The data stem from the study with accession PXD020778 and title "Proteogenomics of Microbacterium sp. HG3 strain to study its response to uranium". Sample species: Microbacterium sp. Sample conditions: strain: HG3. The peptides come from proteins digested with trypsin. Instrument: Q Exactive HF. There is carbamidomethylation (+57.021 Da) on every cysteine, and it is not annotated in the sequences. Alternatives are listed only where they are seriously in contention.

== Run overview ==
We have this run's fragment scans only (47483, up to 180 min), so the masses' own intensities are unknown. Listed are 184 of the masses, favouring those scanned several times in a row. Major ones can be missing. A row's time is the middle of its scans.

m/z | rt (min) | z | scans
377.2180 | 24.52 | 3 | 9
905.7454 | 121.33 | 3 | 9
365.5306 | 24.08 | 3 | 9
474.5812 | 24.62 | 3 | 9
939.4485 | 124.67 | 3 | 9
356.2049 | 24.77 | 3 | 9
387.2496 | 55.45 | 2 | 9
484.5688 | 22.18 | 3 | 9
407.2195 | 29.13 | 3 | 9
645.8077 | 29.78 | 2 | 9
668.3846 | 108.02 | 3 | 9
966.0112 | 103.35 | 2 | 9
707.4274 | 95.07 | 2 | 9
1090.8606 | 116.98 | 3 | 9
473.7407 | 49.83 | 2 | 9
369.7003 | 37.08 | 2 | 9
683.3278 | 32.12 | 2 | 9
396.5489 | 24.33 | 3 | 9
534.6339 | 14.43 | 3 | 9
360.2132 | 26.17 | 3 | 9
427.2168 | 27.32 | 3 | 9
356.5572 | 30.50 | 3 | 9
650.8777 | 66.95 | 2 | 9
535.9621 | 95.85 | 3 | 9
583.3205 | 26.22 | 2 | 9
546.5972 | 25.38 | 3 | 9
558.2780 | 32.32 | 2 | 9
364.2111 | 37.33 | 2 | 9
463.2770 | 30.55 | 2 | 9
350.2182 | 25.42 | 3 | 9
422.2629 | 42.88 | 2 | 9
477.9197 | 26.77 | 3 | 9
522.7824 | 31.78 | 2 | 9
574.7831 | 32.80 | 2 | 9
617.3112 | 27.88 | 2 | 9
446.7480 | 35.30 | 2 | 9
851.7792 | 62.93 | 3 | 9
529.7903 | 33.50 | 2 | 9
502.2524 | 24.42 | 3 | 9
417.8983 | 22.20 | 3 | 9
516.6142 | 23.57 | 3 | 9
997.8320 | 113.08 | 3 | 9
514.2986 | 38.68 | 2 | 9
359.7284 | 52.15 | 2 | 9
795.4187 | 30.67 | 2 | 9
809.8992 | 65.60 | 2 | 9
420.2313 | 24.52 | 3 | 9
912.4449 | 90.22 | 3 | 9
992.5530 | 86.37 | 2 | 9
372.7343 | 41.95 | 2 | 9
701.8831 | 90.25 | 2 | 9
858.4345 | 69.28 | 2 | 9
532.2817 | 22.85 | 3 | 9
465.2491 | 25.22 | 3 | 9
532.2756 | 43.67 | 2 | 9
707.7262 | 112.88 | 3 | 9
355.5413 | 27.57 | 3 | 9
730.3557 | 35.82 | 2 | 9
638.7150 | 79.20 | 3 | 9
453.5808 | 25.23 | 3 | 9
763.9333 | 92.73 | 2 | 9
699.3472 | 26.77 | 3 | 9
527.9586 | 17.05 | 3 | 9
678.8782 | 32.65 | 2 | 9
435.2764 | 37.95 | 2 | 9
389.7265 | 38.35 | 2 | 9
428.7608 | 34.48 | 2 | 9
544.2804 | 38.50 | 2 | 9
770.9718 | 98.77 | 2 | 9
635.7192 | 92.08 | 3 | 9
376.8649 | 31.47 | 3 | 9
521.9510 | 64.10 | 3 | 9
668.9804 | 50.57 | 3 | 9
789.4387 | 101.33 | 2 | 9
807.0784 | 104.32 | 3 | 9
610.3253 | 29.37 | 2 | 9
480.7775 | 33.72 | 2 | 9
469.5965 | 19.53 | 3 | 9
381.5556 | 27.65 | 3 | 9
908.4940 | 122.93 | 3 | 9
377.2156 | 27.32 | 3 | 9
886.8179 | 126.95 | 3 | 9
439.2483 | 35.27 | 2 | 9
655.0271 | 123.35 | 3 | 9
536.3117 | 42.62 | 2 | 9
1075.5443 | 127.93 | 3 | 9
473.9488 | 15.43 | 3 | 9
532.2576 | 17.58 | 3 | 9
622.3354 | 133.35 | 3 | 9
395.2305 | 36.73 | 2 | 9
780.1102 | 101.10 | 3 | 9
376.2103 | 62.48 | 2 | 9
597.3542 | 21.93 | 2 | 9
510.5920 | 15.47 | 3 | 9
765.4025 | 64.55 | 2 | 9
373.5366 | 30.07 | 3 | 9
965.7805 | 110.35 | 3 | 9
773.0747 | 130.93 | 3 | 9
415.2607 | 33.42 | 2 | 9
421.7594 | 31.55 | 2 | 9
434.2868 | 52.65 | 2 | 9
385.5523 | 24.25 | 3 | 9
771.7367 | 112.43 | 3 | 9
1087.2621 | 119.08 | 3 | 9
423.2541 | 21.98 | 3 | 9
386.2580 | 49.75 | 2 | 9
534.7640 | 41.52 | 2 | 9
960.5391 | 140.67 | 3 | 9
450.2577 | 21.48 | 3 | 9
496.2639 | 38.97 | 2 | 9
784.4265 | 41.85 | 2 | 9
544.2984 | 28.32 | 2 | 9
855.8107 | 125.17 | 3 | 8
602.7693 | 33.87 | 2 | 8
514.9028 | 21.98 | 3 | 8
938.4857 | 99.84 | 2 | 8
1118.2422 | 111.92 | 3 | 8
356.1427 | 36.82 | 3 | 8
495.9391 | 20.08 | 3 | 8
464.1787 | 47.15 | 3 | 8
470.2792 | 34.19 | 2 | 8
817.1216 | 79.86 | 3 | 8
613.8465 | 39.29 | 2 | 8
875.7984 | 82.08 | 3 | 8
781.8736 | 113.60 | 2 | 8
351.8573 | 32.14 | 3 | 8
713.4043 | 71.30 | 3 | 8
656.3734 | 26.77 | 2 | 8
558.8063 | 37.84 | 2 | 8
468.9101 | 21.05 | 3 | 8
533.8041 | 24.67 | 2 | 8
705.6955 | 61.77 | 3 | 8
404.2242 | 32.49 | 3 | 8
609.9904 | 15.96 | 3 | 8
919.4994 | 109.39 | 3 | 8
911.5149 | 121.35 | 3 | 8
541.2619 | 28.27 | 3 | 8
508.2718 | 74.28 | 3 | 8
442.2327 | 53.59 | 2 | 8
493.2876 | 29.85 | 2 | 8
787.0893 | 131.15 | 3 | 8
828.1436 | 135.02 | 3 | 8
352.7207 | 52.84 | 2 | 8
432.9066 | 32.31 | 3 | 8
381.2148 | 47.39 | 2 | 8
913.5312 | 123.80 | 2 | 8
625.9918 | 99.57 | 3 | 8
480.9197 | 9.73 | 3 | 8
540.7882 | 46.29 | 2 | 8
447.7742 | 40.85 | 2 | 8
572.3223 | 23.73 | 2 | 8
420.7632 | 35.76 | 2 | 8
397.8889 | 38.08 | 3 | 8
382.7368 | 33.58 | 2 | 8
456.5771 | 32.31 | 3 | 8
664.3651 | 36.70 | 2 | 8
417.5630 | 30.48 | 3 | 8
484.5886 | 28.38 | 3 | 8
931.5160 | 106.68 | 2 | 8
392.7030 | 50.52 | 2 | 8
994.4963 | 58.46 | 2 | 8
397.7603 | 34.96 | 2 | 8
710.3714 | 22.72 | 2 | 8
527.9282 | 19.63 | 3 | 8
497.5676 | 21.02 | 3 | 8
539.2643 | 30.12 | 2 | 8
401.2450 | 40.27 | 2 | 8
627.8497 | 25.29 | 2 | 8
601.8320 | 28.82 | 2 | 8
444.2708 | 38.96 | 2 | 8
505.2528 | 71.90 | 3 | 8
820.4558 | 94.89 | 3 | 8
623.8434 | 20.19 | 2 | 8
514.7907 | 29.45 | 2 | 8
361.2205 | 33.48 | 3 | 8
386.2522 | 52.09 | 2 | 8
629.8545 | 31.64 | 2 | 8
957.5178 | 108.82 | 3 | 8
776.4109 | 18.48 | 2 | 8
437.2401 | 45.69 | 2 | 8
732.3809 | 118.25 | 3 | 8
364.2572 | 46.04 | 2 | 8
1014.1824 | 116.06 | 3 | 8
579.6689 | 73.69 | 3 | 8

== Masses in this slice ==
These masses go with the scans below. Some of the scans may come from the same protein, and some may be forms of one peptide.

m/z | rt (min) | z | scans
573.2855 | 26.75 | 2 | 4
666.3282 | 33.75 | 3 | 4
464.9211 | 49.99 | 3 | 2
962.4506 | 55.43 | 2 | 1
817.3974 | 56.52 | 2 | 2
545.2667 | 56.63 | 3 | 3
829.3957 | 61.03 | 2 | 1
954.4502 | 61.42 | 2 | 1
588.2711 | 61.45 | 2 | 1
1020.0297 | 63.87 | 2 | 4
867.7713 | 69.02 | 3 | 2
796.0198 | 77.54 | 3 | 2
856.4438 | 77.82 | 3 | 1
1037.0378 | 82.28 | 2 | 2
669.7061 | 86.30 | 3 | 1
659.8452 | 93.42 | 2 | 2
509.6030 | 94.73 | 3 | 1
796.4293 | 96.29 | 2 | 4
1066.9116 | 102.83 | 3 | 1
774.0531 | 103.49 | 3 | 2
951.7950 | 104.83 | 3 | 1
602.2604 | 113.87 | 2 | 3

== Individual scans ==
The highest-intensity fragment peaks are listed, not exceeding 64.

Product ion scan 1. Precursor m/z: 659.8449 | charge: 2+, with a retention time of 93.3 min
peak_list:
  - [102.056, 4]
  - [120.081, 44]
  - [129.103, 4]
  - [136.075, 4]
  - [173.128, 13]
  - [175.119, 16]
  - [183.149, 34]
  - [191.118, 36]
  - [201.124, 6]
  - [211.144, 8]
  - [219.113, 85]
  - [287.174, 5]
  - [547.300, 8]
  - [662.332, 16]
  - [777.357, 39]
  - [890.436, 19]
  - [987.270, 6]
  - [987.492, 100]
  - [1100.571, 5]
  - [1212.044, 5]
Assigned peaks: 120.081 -> Imm-F, 175.119 -> y1, 183.149 -> int LP-CO, 191.118 -> a2, 211.144 -> int LP, 219.113 -> b2, 547.300 -> y4, 662.332 -> y5, 777.357 -> y6, 890.436 -> y7, 987.492 -> y8, 1100.571 -> y9
Candidate peptides:
- FALPIDDMLQR (99%)

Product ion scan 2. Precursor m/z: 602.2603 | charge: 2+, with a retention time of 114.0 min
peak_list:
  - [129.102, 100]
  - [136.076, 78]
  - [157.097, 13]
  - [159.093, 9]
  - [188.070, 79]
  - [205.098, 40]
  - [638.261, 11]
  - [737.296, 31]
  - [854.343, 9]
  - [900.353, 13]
Assigned peaks: none
Candidate peptides: none found

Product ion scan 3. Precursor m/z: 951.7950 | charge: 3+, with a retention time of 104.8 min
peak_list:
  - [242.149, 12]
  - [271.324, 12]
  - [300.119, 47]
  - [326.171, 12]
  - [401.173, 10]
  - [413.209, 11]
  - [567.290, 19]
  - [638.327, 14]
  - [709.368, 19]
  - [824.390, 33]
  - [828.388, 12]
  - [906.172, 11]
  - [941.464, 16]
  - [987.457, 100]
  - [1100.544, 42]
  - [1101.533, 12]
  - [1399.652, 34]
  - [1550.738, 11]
Assigned peaks: 242.149 -> b2, 300.119 -> int PSD, 326.171 -> int PDL, 567.290 -> y5, 638.327 -> y6, 709.368 -> y7, 824.390 -> y8, 828.388 -> b7, 941.464 -> b8, 987.457 -> y9, 1100.544 -> y10, 1399.652 -> y13
Candidate peptides:
- IQCTPDLLPSDITGNQIYDAATGSFR (90%)

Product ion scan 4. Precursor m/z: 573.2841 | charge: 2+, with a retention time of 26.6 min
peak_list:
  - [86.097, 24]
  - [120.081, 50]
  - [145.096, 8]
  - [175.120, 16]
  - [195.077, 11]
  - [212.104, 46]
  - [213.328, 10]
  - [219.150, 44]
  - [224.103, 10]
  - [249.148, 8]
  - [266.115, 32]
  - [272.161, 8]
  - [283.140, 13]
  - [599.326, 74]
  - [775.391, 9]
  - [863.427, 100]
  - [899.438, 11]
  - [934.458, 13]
Assigned peaks: 86.097 -> Imm-L/I, 175.120 -> y1, 195.077 -> b2-NH3, 212.104 -> b2, 266.115 -> b3-NH3, 283.140 -> b3, 863.427 -> y7, 934.458 -> y8
Candidate peptides:
- NPAPYIGEER (90%)

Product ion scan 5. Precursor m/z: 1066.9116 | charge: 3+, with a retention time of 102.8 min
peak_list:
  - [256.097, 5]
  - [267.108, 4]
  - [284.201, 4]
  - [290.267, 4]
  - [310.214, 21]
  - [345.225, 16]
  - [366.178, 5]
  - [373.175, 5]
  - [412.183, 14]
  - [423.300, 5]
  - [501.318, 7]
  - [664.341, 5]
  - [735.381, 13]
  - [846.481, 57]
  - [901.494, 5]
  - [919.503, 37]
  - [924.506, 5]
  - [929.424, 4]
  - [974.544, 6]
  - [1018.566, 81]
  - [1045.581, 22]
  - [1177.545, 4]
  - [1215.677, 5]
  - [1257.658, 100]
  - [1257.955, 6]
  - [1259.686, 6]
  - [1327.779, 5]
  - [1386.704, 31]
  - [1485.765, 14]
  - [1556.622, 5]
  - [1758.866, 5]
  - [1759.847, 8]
Assigned peaks: 267.108 -> b2, 310.214 -> int PVL, 345.225 -> y3, 366.178 -> b3, 373.175 -> int GSEV, 412.183 -> int PDAQ, 423.300 -> int PVLI, 501.318 -> y5, 664.341 -> b6, 735.381 -> b7, 846.481 -> y8, 901.494 -> b9-H2O, 919.503 -> b9, 974.544 -> y9, 1018.566 -> b10, 1045.581 -> y10, 1257.658 -> y12, 1259.686 -> y25-NH3²⁺, 1327.779 -> b13, 1386.704 -> y13, 1485.765 -> y14, 1758.866 -> y17
Candidate peptides:
- EHVIGQALAVPVLIGSEVEPDAQPTFGVAVR (99%)

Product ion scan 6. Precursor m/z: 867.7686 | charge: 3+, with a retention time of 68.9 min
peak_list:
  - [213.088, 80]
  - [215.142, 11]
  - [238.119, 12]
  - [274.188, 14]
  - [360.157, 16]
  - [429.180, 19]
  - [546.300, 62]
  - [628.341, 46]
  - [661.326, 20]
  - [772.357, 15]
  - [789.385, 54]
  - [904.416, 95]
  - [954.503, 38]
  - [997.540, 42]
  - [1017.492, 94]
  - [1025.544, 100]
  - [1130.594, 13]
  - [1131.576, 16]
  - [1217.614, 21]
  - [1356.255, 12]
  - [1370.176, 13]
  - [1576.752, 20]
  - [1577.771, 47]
Assigned peaks: 213.088 -> b2-NH3, 274.188 -> y2, 360.157 -> int PDF, 546.300 -> y5, 628.341 -> b5, 661.326 -> y6, 772.357 -> y7-NH3, 789.385 -> y7, 904.416 -> y8, 954.503 -> b9, 997.540 -> a10, 1017.492 -> y9, 1025.544 -> b10, 1217.614 -> y11, 1576.752 -> y14
Candidate peptides:
- TQRLEPGTAAPDFSLLDQDGNTVR (90%)

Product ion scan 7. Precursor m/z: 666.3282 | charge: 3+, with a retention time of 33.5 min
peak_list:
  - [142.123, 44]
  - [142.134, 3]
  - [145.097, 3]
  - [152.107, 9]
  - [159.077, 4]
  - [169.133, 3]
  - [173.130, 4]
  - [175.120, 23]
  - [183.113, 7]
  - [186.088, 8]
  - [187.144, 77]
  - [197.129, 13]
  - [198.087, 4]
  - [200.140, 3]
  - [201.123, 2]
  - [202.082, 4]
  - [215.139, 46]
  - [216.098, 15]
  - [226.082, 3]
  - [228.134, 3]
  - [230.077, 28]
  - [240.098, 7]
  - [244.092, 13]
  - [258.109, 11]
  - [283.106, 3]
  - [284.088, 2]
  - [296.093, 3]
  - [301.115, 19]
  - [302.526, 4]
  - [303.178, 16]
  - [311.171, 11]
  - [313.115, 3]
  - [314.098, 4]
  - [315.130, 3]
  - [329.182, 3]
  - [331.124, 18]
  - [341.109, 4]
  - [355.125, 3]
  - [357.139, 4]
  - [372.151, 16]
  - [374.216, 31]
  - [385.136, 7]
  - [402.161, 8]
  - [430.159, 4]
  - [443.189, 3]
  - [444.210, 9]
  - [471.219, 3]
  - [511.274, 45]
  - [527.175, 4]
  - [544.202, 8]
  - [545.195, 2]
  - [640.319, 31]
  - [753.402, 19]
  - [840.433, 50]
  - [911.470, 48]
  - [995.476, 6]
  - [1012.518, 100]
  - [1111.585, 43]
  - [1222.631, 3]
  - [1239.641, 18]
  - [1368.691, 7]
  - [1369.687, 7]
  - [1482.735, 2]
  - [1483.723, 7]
Assigned peaks: 159.077 -> int AS, 173.130 -> int VT-CO, 175.120 -> y1, 183.113 -> int VT-H2O, 186.088 -> int AN, 187.144 -> a2, 197.129 -> b2-H2O, 198.087 -> int TN-H2O, 200.140 -> int QV-CO, 201.123 -> int VT, 202.082 -> int ND-CO, 215.139 -> b2, 216.098 -> int TN, 226.082 -> int NE-H2O, 228.134 -> int QV, 230.077 -> int ND, 240.098 -> int EQ-H2O, 244.092 -> int NE, 258.109 -> int EQ, 301.115 -> int NDA, 303.178 -> y2, 311.171 -> b3-H2O, 313.115 -> int TND-H2O, 315.130 -> int ANE, 329.182 -> b3, 331.124 -> int TND, 372.151 -> int NEQ, 374.216 -> y3, 402.161 -> int TNDA, 430.159 -> int DANE, 443.189 -> int ANEQ, 444.210 -> b4, 471.219 -> int NEQV, 511.274 -> y4, 640.319 -> y5, 753.402 -> y6, 840.433 -> y7, 911.470 -> y8, 1012.518 -> y9, 1111.585 -> y10, 1239.641 -> y11, 1368.691 -> y12, 1369.687 -> y12 isotope, 1482.735 -> y13
Candidate peptides:
- ITNDANEQVTASLEHAQR (99%)

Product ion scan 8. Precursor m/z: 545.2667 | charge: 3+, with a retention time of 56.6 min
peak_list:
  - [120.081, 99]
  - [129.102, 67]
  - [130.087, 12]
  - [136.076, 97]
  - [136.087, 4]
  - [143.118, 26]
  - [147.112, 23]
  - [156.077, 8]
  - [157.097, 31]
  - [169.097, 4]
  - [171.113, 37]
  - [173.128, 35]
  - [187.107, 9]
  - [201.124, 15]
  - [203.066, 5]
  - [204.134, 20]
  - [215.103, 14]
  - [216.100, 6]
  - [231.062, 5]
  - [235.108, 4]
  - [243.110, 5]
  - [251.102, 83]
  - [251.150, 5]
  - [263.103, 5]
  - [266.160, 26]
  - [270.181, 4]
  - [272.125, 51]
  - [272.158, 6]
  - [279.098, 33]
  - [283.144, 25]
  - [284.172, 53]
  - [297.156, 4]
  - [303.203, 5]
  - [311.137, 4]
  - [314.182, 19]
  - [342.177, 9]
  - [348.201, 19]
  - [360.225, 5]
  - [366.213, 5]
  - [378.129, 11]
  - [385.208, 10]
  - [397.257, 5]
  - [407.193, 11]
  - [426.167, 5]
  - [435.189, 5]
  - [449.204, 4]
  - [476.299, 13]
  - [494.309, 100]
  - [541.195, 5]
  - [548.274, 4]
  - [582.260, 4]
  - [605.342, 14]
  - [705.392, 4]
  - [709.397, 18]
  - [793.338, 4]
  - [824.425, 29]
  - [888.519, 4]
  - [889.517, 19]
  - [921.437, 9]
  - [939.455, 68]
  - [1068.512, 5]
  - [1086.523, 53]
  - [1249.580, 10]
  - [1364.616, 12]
Assigned peaks: 120.081 -> Imm-F, 129.102 -> y1-H2O, 130.087 -> y1-NH3, 136.076 -> Imm-Y, 143.118 -> a2, 147.112 -> y1, 157.097 -> int GV, 171.113 -> b2, 187.107 -> int VD-CO, 203.066 -> int DS, 215.103 -> int VD, 216.100 -> int SQ, 231.062 -> int DD, 235.108 -> int FD-CO, 251.102 -> int DY-CO, 251.150 -> int LH, 263.103 -> int FD, 266.160 -> y2-H2O, 270.181 -> b3, 272.125 -> int GVD, 279.098 -> int DY, 283.144 -> int YF-CO, 284.172 -> y2, 311.137 -> int YF, 348.201 -> int PLH, 378.129 -> int FDD, 385.208 -> b4, 397.257 -> y3, 426.167 -> int DYF, 435.189 -> int GVDY, 476.299 -> y4-H2O, 494.309 -> y4, 541.195 -> int DYFD, 548.274 -> b5, 605.342 -> y5-NH3, 709.397 -> y6, 824.425 -> y7, 921.437 -> y8-H2O, 939.455 -> y8, 1068.512 -> y9-H2O, 1086.523 -> y9, 1249.580 -> y10, 1364.616 -> y11
Candidate peptides:
- LGVDYFDDSQPLHK (99%)

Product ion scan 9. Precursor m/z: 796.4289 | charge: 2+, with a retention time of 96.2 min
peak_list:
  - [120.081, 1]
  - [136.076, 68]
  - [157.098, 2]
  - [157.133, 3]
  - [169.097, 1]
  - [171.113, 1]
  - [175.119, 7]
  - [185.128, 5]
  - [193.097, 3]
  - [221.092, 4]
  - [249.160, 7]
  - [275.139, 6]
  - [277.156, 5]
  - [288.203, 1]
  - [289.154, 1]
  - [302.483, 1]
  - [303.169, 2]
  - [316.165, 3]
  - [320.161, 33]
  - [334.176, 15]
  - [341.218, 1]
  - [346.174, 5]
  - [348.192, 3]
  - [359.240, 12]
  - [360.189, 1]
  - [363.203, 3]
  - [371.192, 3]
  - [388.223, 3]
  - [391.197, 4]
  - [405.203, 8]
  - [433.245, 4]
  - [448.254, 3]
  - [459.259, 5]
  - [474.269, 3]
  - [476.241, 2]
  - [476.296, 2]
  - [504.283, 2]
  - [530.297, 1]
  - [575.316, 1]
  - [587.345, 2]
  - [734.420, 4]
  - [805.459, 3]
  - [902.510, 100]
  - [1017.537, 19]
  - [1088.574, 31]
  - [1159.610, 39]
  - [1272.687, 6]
Assigned peaks: 120.081 -> Imm-F, 136.076 -> Imm-Y, 157.098 -> b2, 157.133 -> int LA-CO, 169.097 -> int PA, 175.119 -> y1, 185.128 -> int LA, 193.097 -> int GY-CO, 221.092 -> int GY, 249.160 -> int YL-CO, 277.156 -> int YL, 288.203 -> y2, 316.165 -> int PAF, 320.161 -> b3, 334.176 -> int GYL, 348.192 -> int YLA, 359.240 -> y3, 371.192 -> int LAAD, 433.245 -> b4, 474.269 -> y4, 504.283 -> b5, 575.316 -> b6, 587.345 -> y5, 734.420 -> y6, 805.459 -> y7, 902.510 -> y8, 1017.537 -> y9, 1088.574 -> y10, 1159.610 -> y11, 1272.687 -> y12
Candidate peptides:
- VGYLAADPAFIDALR (99%)

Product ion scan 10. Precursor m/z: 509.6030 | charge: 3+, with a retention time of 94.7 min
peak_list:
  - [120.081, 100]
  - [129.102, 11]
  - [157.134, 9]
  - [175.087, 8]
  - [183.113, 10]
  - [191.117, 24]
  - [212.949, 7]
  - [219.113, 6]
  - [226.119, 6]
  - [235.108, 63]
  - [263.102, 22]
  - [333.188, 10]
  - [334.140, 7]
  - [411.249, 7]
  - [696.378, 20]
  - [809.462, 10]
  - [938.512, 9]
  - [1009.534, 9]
Assigned peaks: 120.081 -> Imm-F, 191.117 -> int FA-CO, 219.113 -> int FA, 235.108 -> a2, 263.102 -> b2, 334.140 -> b3, 411.249 -> y3, 696.378 -> y6, 809.462 -> y7, 938.512 -> y8, 1009.534 -> y9
Candidate peptides:
- DFAALAELGLDHVR (99%)

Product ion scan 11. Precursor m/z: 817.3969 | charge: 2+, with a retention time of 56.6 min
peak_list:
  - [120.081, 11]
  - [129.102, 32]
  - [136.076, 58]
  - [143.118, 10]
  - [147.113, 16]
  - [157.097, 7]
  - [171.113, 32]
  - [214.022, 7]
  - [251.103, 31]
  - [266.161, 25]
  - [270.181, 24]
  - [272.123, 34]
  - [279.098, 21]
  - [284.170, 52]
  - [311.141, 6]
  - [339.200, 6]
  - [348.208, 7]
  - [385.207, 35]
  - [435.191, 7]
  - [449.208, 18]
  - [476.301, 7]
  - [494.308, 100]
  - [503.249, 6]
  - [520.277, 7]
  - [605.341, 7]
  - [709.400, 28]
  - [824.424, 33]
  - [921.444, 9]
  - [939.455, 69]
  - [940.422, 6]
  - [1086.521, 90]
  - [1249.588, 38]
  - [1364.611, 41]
Same neutral mass as scan 8, at another charge and at about the same time. The peaks in common include that scan's y2, y4, y6, y7, y8, y9, y10 and y11.
Assigned peaks: 120.081 -> Imm-F, 129.102 -> y1-H2O, 136.076 -> Imm-Y, 143.118 -> a2, 147.113 -> y1, 157.097 -> int GV, 171.113 -> b2, 251.103 -> int DY-CO, 266.161 -> y2-H2O, 270.181 -> b3, 272.123 -> int GVD, 279.098 -> int DY, 284.170 -> y2, 311.141 -> int YF, 339.200 -> int QPL, 385.207 -> b4, 476.301 -> y4-H2O, 494.308 -> y4, 605.341 -> y5-NH3, 709.400 -> y6, 824.424 -> y7, 921.444 -> y8-H2O, 939.455 -> y8, 1086.521 -> y9, 1249.588 -> y10, 1364.611 -> y11
Candidate peptides:
- LGVDYFDDSQPLHK (99%)

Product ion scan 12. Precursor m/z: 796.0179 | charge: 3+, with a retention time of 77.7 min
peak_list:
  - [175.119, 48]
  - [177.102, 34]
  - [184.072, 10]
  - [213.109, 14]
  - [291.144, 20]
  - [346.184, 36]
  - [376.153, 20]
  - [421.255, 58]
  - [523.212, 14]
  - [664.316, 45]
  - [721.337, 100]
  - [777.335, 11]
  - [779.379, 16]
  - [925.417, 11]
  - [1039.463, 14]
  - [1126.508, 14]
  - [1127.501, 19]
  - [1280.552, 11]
Assigned peaks: none
Candidate peptides: not identified

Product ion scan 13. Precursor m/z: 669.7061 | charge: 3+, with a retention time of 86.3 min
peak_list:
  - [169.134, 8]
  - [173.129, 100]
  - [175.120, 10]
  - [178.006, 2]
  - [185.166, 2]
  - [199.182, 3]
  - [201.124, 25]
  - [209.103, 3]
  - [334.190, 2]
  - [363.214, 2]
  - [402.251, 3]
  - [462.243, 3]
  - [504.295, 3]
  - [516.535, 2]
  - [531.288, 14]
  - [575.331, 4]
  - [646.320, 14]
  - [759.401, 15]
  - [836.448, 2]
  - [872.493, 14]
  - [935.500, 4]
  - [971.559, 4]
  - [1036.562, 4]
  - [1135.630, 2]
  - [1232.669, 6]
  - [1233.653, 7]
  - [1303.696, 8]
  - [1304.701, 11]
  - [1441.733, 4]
Assigned peaks: 173.129 -> a2, 175.120 -> y1, 201.124 -> b2, 209.103 -> int HA, 334.190 -> int PVH, 402.251 -> y3, 531.288 -> y4, 646.320 -> y5, 759.401 -> y6, 872.493 -> y7, 971.559 -> y8, 1036.562 -> b10, 1135.630 -> b11, 1232.669 -> y10, 1303.696 -> y11, 1304.701 -> y11 isotope
Candidate peptides:
- TVLGPVHANFVLLDEINR (99%)

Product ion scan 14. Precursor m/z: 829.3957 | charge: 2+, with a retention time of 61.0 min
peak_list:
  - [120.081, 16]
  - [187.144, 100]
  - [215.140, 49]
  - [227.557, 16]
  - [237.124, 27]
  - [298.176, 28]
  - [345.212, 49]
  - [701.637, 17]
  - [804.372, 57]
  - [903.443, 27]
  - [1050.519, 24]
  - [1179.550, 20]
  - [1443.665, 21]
Assigned peaks: 120.081 -> Imm-F, 187.144 -> a2, 215.140 -> b2, 298.176 -> b3-H2O, 345.212 -> y3, 804.372 -> y8, 903.443 -> y9, 1050.519 -> y10, 1179.550 -> y11, 1443.665 -> y13
Candidate peptides:
- TLTYEFVADSDAPTK (90%)

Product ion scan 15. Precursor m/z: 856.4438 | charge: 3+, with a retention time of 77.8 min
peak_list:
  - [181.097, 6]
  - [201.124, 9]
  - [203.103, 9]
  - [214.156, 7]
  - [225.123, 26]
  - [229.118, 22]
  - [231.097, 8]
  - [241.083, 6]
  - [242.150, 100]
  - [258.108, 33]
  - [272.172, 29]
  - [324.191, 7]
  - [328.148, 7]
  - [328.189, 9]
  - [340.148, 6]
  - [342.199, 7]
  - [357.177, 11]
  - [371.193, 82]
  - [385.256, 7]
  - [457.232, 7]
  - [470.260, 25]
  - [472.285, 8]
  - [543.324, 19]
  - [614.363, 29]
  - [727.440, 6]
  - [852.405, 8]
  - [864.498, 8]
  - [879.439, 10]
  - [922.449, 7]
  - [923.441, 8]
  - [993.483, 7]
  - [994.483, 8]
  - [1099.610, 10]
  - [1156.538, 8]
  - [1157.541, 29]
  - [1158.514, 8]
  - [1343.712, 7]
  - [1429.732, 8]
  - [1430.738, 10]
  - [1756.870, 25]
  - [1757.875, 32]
Assigned peaks: 201.124 -> int SL, 203.103 -> int TE-CO, 214.156 -> a2, 225.123 -> b2-NH3, 229.118 -> int EV, 231.097 -> int TE, 242.150 -> b2, 258.108 -> int QE, 272.172 -> y2, 324.191 -> int EVL-H2O, 328.148 -> int PTE, 328.189 -> int VLD, 342.199 -> int EVL, 357.177 -> int QEV, 371.193 -> b3, 385.256 -> y3, 457.232 -> int EVLD, 470.260 -> b4, 472.285 -> y4, 543.324 -> y5, 614.363 -> y6, 727.440 -> y7, 1099.610 -> y10, 1429.732 -> y13, 1430.738 -> y13 isotope, 1756.870 -> y16, 1757.875 -> y16 isotope
Candidate peptides:
- IQEVLDLPTESQDDEKIAASLPR (99%)

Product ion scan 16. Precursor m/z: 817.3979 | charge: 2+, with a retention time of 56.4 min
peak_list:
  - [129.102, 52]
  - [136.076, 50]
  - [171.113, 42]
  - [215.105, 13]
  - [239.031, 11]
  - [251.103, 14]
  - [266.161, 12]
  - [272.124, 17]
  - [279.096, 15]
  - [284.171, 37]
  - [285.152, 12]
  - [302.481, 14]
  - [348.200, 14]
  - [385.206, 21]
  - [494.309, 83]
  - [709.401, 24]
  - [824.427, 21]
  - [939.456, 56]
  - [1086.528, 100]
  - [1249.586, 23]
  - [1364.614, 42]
The same precursor as scan 11 and at about the same time. The peaks in common include that scan's y2, y4, y6, y7, y8, y9, y10 and y11.
Assigned peaks: 129.102 -> y1-H2O, 136.076 -> Imm-Y, 171.113 -> b2, 215.105 -> int VD, 251.103 -> int DY-CO, 266.161 -> y2-H2O, 272.124 -> int GVD, 279.096 -> int DY, 284.171 -> y2, 385.206 -> b4, 494.309 -> y4, 709.401 -> y6, 824.427 -> y7, 939.456 -> y8, 1086.528 -> y9, 1249.586 -> y10, 1364.614 -> y11
Candidate peptides:
- LGVDYFDDSQPLHK (99%)

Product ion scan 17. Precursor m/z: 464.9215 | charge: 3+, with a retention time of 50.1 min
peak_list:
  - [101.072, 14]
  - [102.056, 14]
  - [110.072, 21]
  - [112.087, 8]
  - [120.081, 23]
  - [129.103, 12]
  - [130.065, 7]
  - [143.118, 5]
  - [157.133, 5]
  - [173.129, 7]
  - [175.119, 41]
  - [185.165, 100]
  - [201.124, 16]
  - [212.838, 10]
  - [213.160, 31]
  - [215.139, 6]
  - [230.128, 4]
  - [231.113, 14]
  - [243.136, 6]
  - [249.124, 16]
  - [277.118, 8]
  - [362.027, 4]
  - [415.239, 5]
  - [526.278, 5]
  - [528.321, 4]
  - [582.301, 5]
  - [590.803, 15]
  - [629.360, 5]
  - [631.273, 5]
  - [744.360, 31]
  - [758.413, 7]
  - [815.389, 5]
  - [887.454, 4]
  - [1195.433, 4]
Assigned peaks: 102.056 -> Imm-E, 112.087 -> Imm-R-NH3, 120.081 -> Imm-F, 175.119 -> y1, 185.165 -> a2, 213.160 -> b2, 215.139 -> int TL, 243.136 -> int LE, 249.124 -> int EF-CO, 277.118 -> int EF, 415.239 -> y3-NH3, 526.278 -> y8²⁺, 528.321 -> y4-NH3, 590.803 -> y9²⁺, 629.360 -> y5-NH3, 758.413 -> y6-NH3, 887.454 -> y7-NH3
Candidate peptides:
- VLEFEETLTRR (90%)

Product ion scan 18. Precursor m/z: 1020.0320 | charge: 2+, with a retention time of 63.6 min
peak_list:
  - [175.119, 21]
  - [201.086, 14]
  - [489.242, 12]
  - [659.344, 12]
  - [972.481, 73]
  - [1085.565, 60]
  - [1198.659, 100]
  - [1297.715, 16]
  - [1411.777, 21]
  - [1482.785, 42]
Assigned peaks: 175.119 -> y1, 201.086 -> int AE, 489.242 -> y4, 659.344 -> y6, 972.481 -> y9, 1085.565 -> y10, 1198.659 -> y11, 1297.715 -> y12, 1411.777 -> y13, 1482.785 -> y14
Candidate peptides:
- VAEEQANVLIQNAAVQADR (99%)

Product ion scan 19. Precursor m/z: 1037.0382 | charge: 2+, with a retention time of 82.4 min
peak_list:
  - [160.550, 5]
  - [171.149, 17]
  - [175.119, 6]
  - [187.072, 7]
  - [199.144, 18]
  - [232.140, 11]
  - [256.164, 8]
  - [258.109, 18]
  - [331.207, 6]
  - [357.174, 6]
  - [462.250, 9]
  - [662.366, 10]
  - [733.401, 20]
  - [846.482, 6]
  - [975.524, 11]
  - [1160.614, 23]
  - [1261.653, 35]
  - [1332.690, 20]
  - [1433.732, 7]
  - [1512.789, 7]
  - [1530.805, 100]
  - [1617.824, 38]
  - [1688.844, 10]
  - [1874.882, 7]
Assigned peaks: 171.149 -> a2, 175.119 -> y1, 187.072 -> int GE, 199.144 -> b2, 232.140 -> y2, 256.164 -> b3, 258.109 -> int GEA, 331.207 -> y3, 357.174 -> int VGEA, 462.250 -> y4, 662.366 -> y6, 733.401 -> y7, 846.482 -> y8, 975.524 -> y9, 1160.614 -> y11, 1261.653 -> y12, 1332.690 -> y13, 1433.732 -> y14, 1512.789 -> y15-H2O, 1530.805 -> y15, 1617.824 -> y16, 1688.844 -> y17
Candidate peptides:
- VVGEASPTATNAELASLMVGR (99%)

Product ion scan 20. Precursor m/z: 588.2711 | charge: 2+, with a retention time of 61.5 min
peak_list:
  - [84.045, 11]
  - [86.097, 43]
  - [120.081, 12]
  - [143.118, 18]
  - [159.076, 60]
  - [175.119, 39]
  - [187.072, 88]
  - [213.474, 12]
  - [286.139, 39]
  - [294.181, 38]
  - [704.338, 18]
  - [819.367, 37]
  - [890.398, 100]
Assigned peaks: 86.097 -> Imm-L/I, 159.076 -> a2, 175.119 -> y1, 187.072 -> b2, 286.139 -> b3, 704.338 -> y5, 819.367 -> y6, 890.398 -> y7
Candidate peptides:
- DAVADDDLWR (99%)

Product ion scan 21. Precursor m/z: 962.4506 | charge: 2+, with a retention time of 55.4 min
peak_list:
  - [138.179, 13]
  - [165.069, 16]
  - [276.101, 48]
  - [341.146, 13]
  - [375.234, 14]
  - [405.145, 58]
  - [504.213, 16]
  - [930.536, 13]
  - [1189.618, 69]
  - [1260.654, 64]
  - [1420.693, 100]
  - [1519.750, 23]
Assigned peaks: 276.101 -> b2, 341.146 -> b3-CH4SO, 375.234 -> y3, 405.145 -> b3, 504.213 -> b4, 930.536 -> y9, 1189.618 -> y12, 1260.654 -> y13, 1420.693 -> y14, 1519.750 -> y15
Candidate peptides:
- M[+15.9949]QEVCAGSDSNVLAASLR (90%)

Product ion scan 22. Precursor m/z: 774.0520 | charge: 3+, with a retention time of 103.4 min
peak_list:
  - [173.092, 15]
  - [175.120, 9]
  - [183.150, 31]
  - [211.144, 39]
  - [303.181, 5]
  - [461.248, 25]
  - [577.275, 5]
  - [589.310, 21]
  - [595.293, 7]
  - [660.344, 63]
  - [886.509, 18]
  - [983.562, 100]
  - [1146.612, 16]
Assigned peaks: 173.092 -> b2, 175.120 -> y1, 183.150 -> int PL-CO, 211.144 -> int PL, 303.181 -> y3, 461.248 -> y5, 577.275 -> b6-H2O, 589.310 -> y6, 595.293 -> b6, 660.344 -> y7, 886.509 -> y9, 983.562 -> y10, 1146.612 -> y11
Candidate peptides:
- TAFGFAPTYSMYPLIAQGTGAR (90%)

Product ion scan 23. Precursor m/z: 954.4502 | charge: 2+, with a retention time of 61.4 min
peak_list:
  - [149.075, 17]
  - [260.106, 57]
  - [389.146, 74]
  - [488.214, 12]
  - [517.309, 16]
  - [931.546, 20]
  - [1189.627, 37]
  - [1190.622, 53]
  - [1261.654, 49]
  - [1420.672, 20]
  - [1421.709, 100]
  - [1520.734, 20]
Compared with scan 21, the neutral mass is about 16.00 Da lighter. The peaks in common include that scan's y12 and y14. Moved by the same mass: that scan's b2 to 260.106, b3 to 389.146, b4 to 488.214.
Assigned peaks: 260.106 -> b2, 389.146 -> b3, 488.214 -> b4, 517.309 -> y5, 1189.627 -> y12, 1190.622 -> y12 isotope, 1420.672 -> y14
Candidate peptides:
- MQEVCAGSDSNVLAASLR (90%)

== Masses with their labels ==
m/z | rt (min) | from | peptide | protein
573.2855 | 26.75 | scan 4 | NPAPYIGEER | AAA family ATPase (A0ACD4BB43)
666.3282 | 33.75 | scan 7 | ITNDANEQVTASLEHAQR | Cell division initiation protein (A0ACD4B890)
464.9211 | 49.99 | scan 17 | VLEFEETLTRR | Cell division initiation protein (A0ACD4B890)
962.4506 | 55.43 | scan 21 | M[+15.9949]QEVCAGSDSNVLAASLR | -
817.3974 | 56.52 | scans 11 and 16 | LGVDYFDDSQPLHK | -
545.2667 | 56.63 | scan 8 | LGVDYFDDSQPLHK | -
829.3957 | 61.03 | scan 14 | TLTYEFVADSDAPTK | -
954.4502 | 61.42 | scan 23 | MQEVCAGSDSNVLAASLR | -
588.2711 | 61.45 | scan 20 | DAVADDDLWR | -
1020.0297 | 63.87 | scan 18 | VAEEQANVLIQNAAVQADR | Cell division initiation protein (A0ACD4B890)
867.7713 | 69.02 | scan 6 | TQRLEPGTAAPDFSLLDQDGNTVR | -
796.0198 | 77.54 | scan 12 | unknown | -
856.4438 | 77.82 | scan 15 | IQEVLDLPTESQDDEKIAASLPR | ABC transporter ATP-binding protein (A0AAJ5V975)
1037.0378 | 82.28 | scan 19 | VVGEASPTATNAELASLMVGR | -
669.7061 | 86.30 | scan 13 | TVLGPVHANFVLLDEINR | AAA family ATPase (A0ACD4BB43)
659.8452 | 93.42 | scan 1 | FALPIDDMLQR | sepH
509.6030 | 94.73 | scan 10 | DFAALAELGLDHVR | -
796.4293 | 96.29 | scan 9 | VGYLAADPAFIDALR | Histidinol-phosphate transaminase (A0ACD4B9I5)
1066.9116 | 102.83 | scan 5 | EHVIGQALAVPVLIGSEVEPDAQPTFGVAVR | sepH
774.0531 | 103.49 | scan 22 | TAFGFAPTYSMYPLIAQGTGAR | Histidinol-phosphate transaminase (A0ACD4B9I5)
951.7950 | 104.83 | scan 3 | IQCTPDLLPSDITGNQIYDAATGSFR | AAA family ATPase (A0ACD4BB43)
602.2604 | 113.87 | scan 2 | unknown | -

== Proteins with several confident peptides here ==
- Scans 1 and 5: 2 peptides of Septation protein SepH (sepH, A0ACD4BB07, Microbacterium maritypicum). These scans cover residues 24-34 and 93-123 of its 349 residues.
- Scans 3, 4 and 13: 3 peptides of AAA family ATPase (NMQ05_00415, A0ACD4BB43, Microbacterium maritypicum). These scans cover residues 67-110 and 236-245 of its 321 residues.
- Scans 7, 17 and 18: 3 peptides of Cell division initiation protein (NMQ05_02775, A0ACD4B890, Microbacterium maritypicum). These scans cover residues 137-155, 262-272 and 294-311 of its 467 residues.
- Scans 9 and 22: 2 peptides of Histidinol-phosphate transaminase (NMQ05_06555, A0ACD4B9I5, Microbacterium maritypicum). These scans cover residues 110-131 and 233-247 of its 361 residues.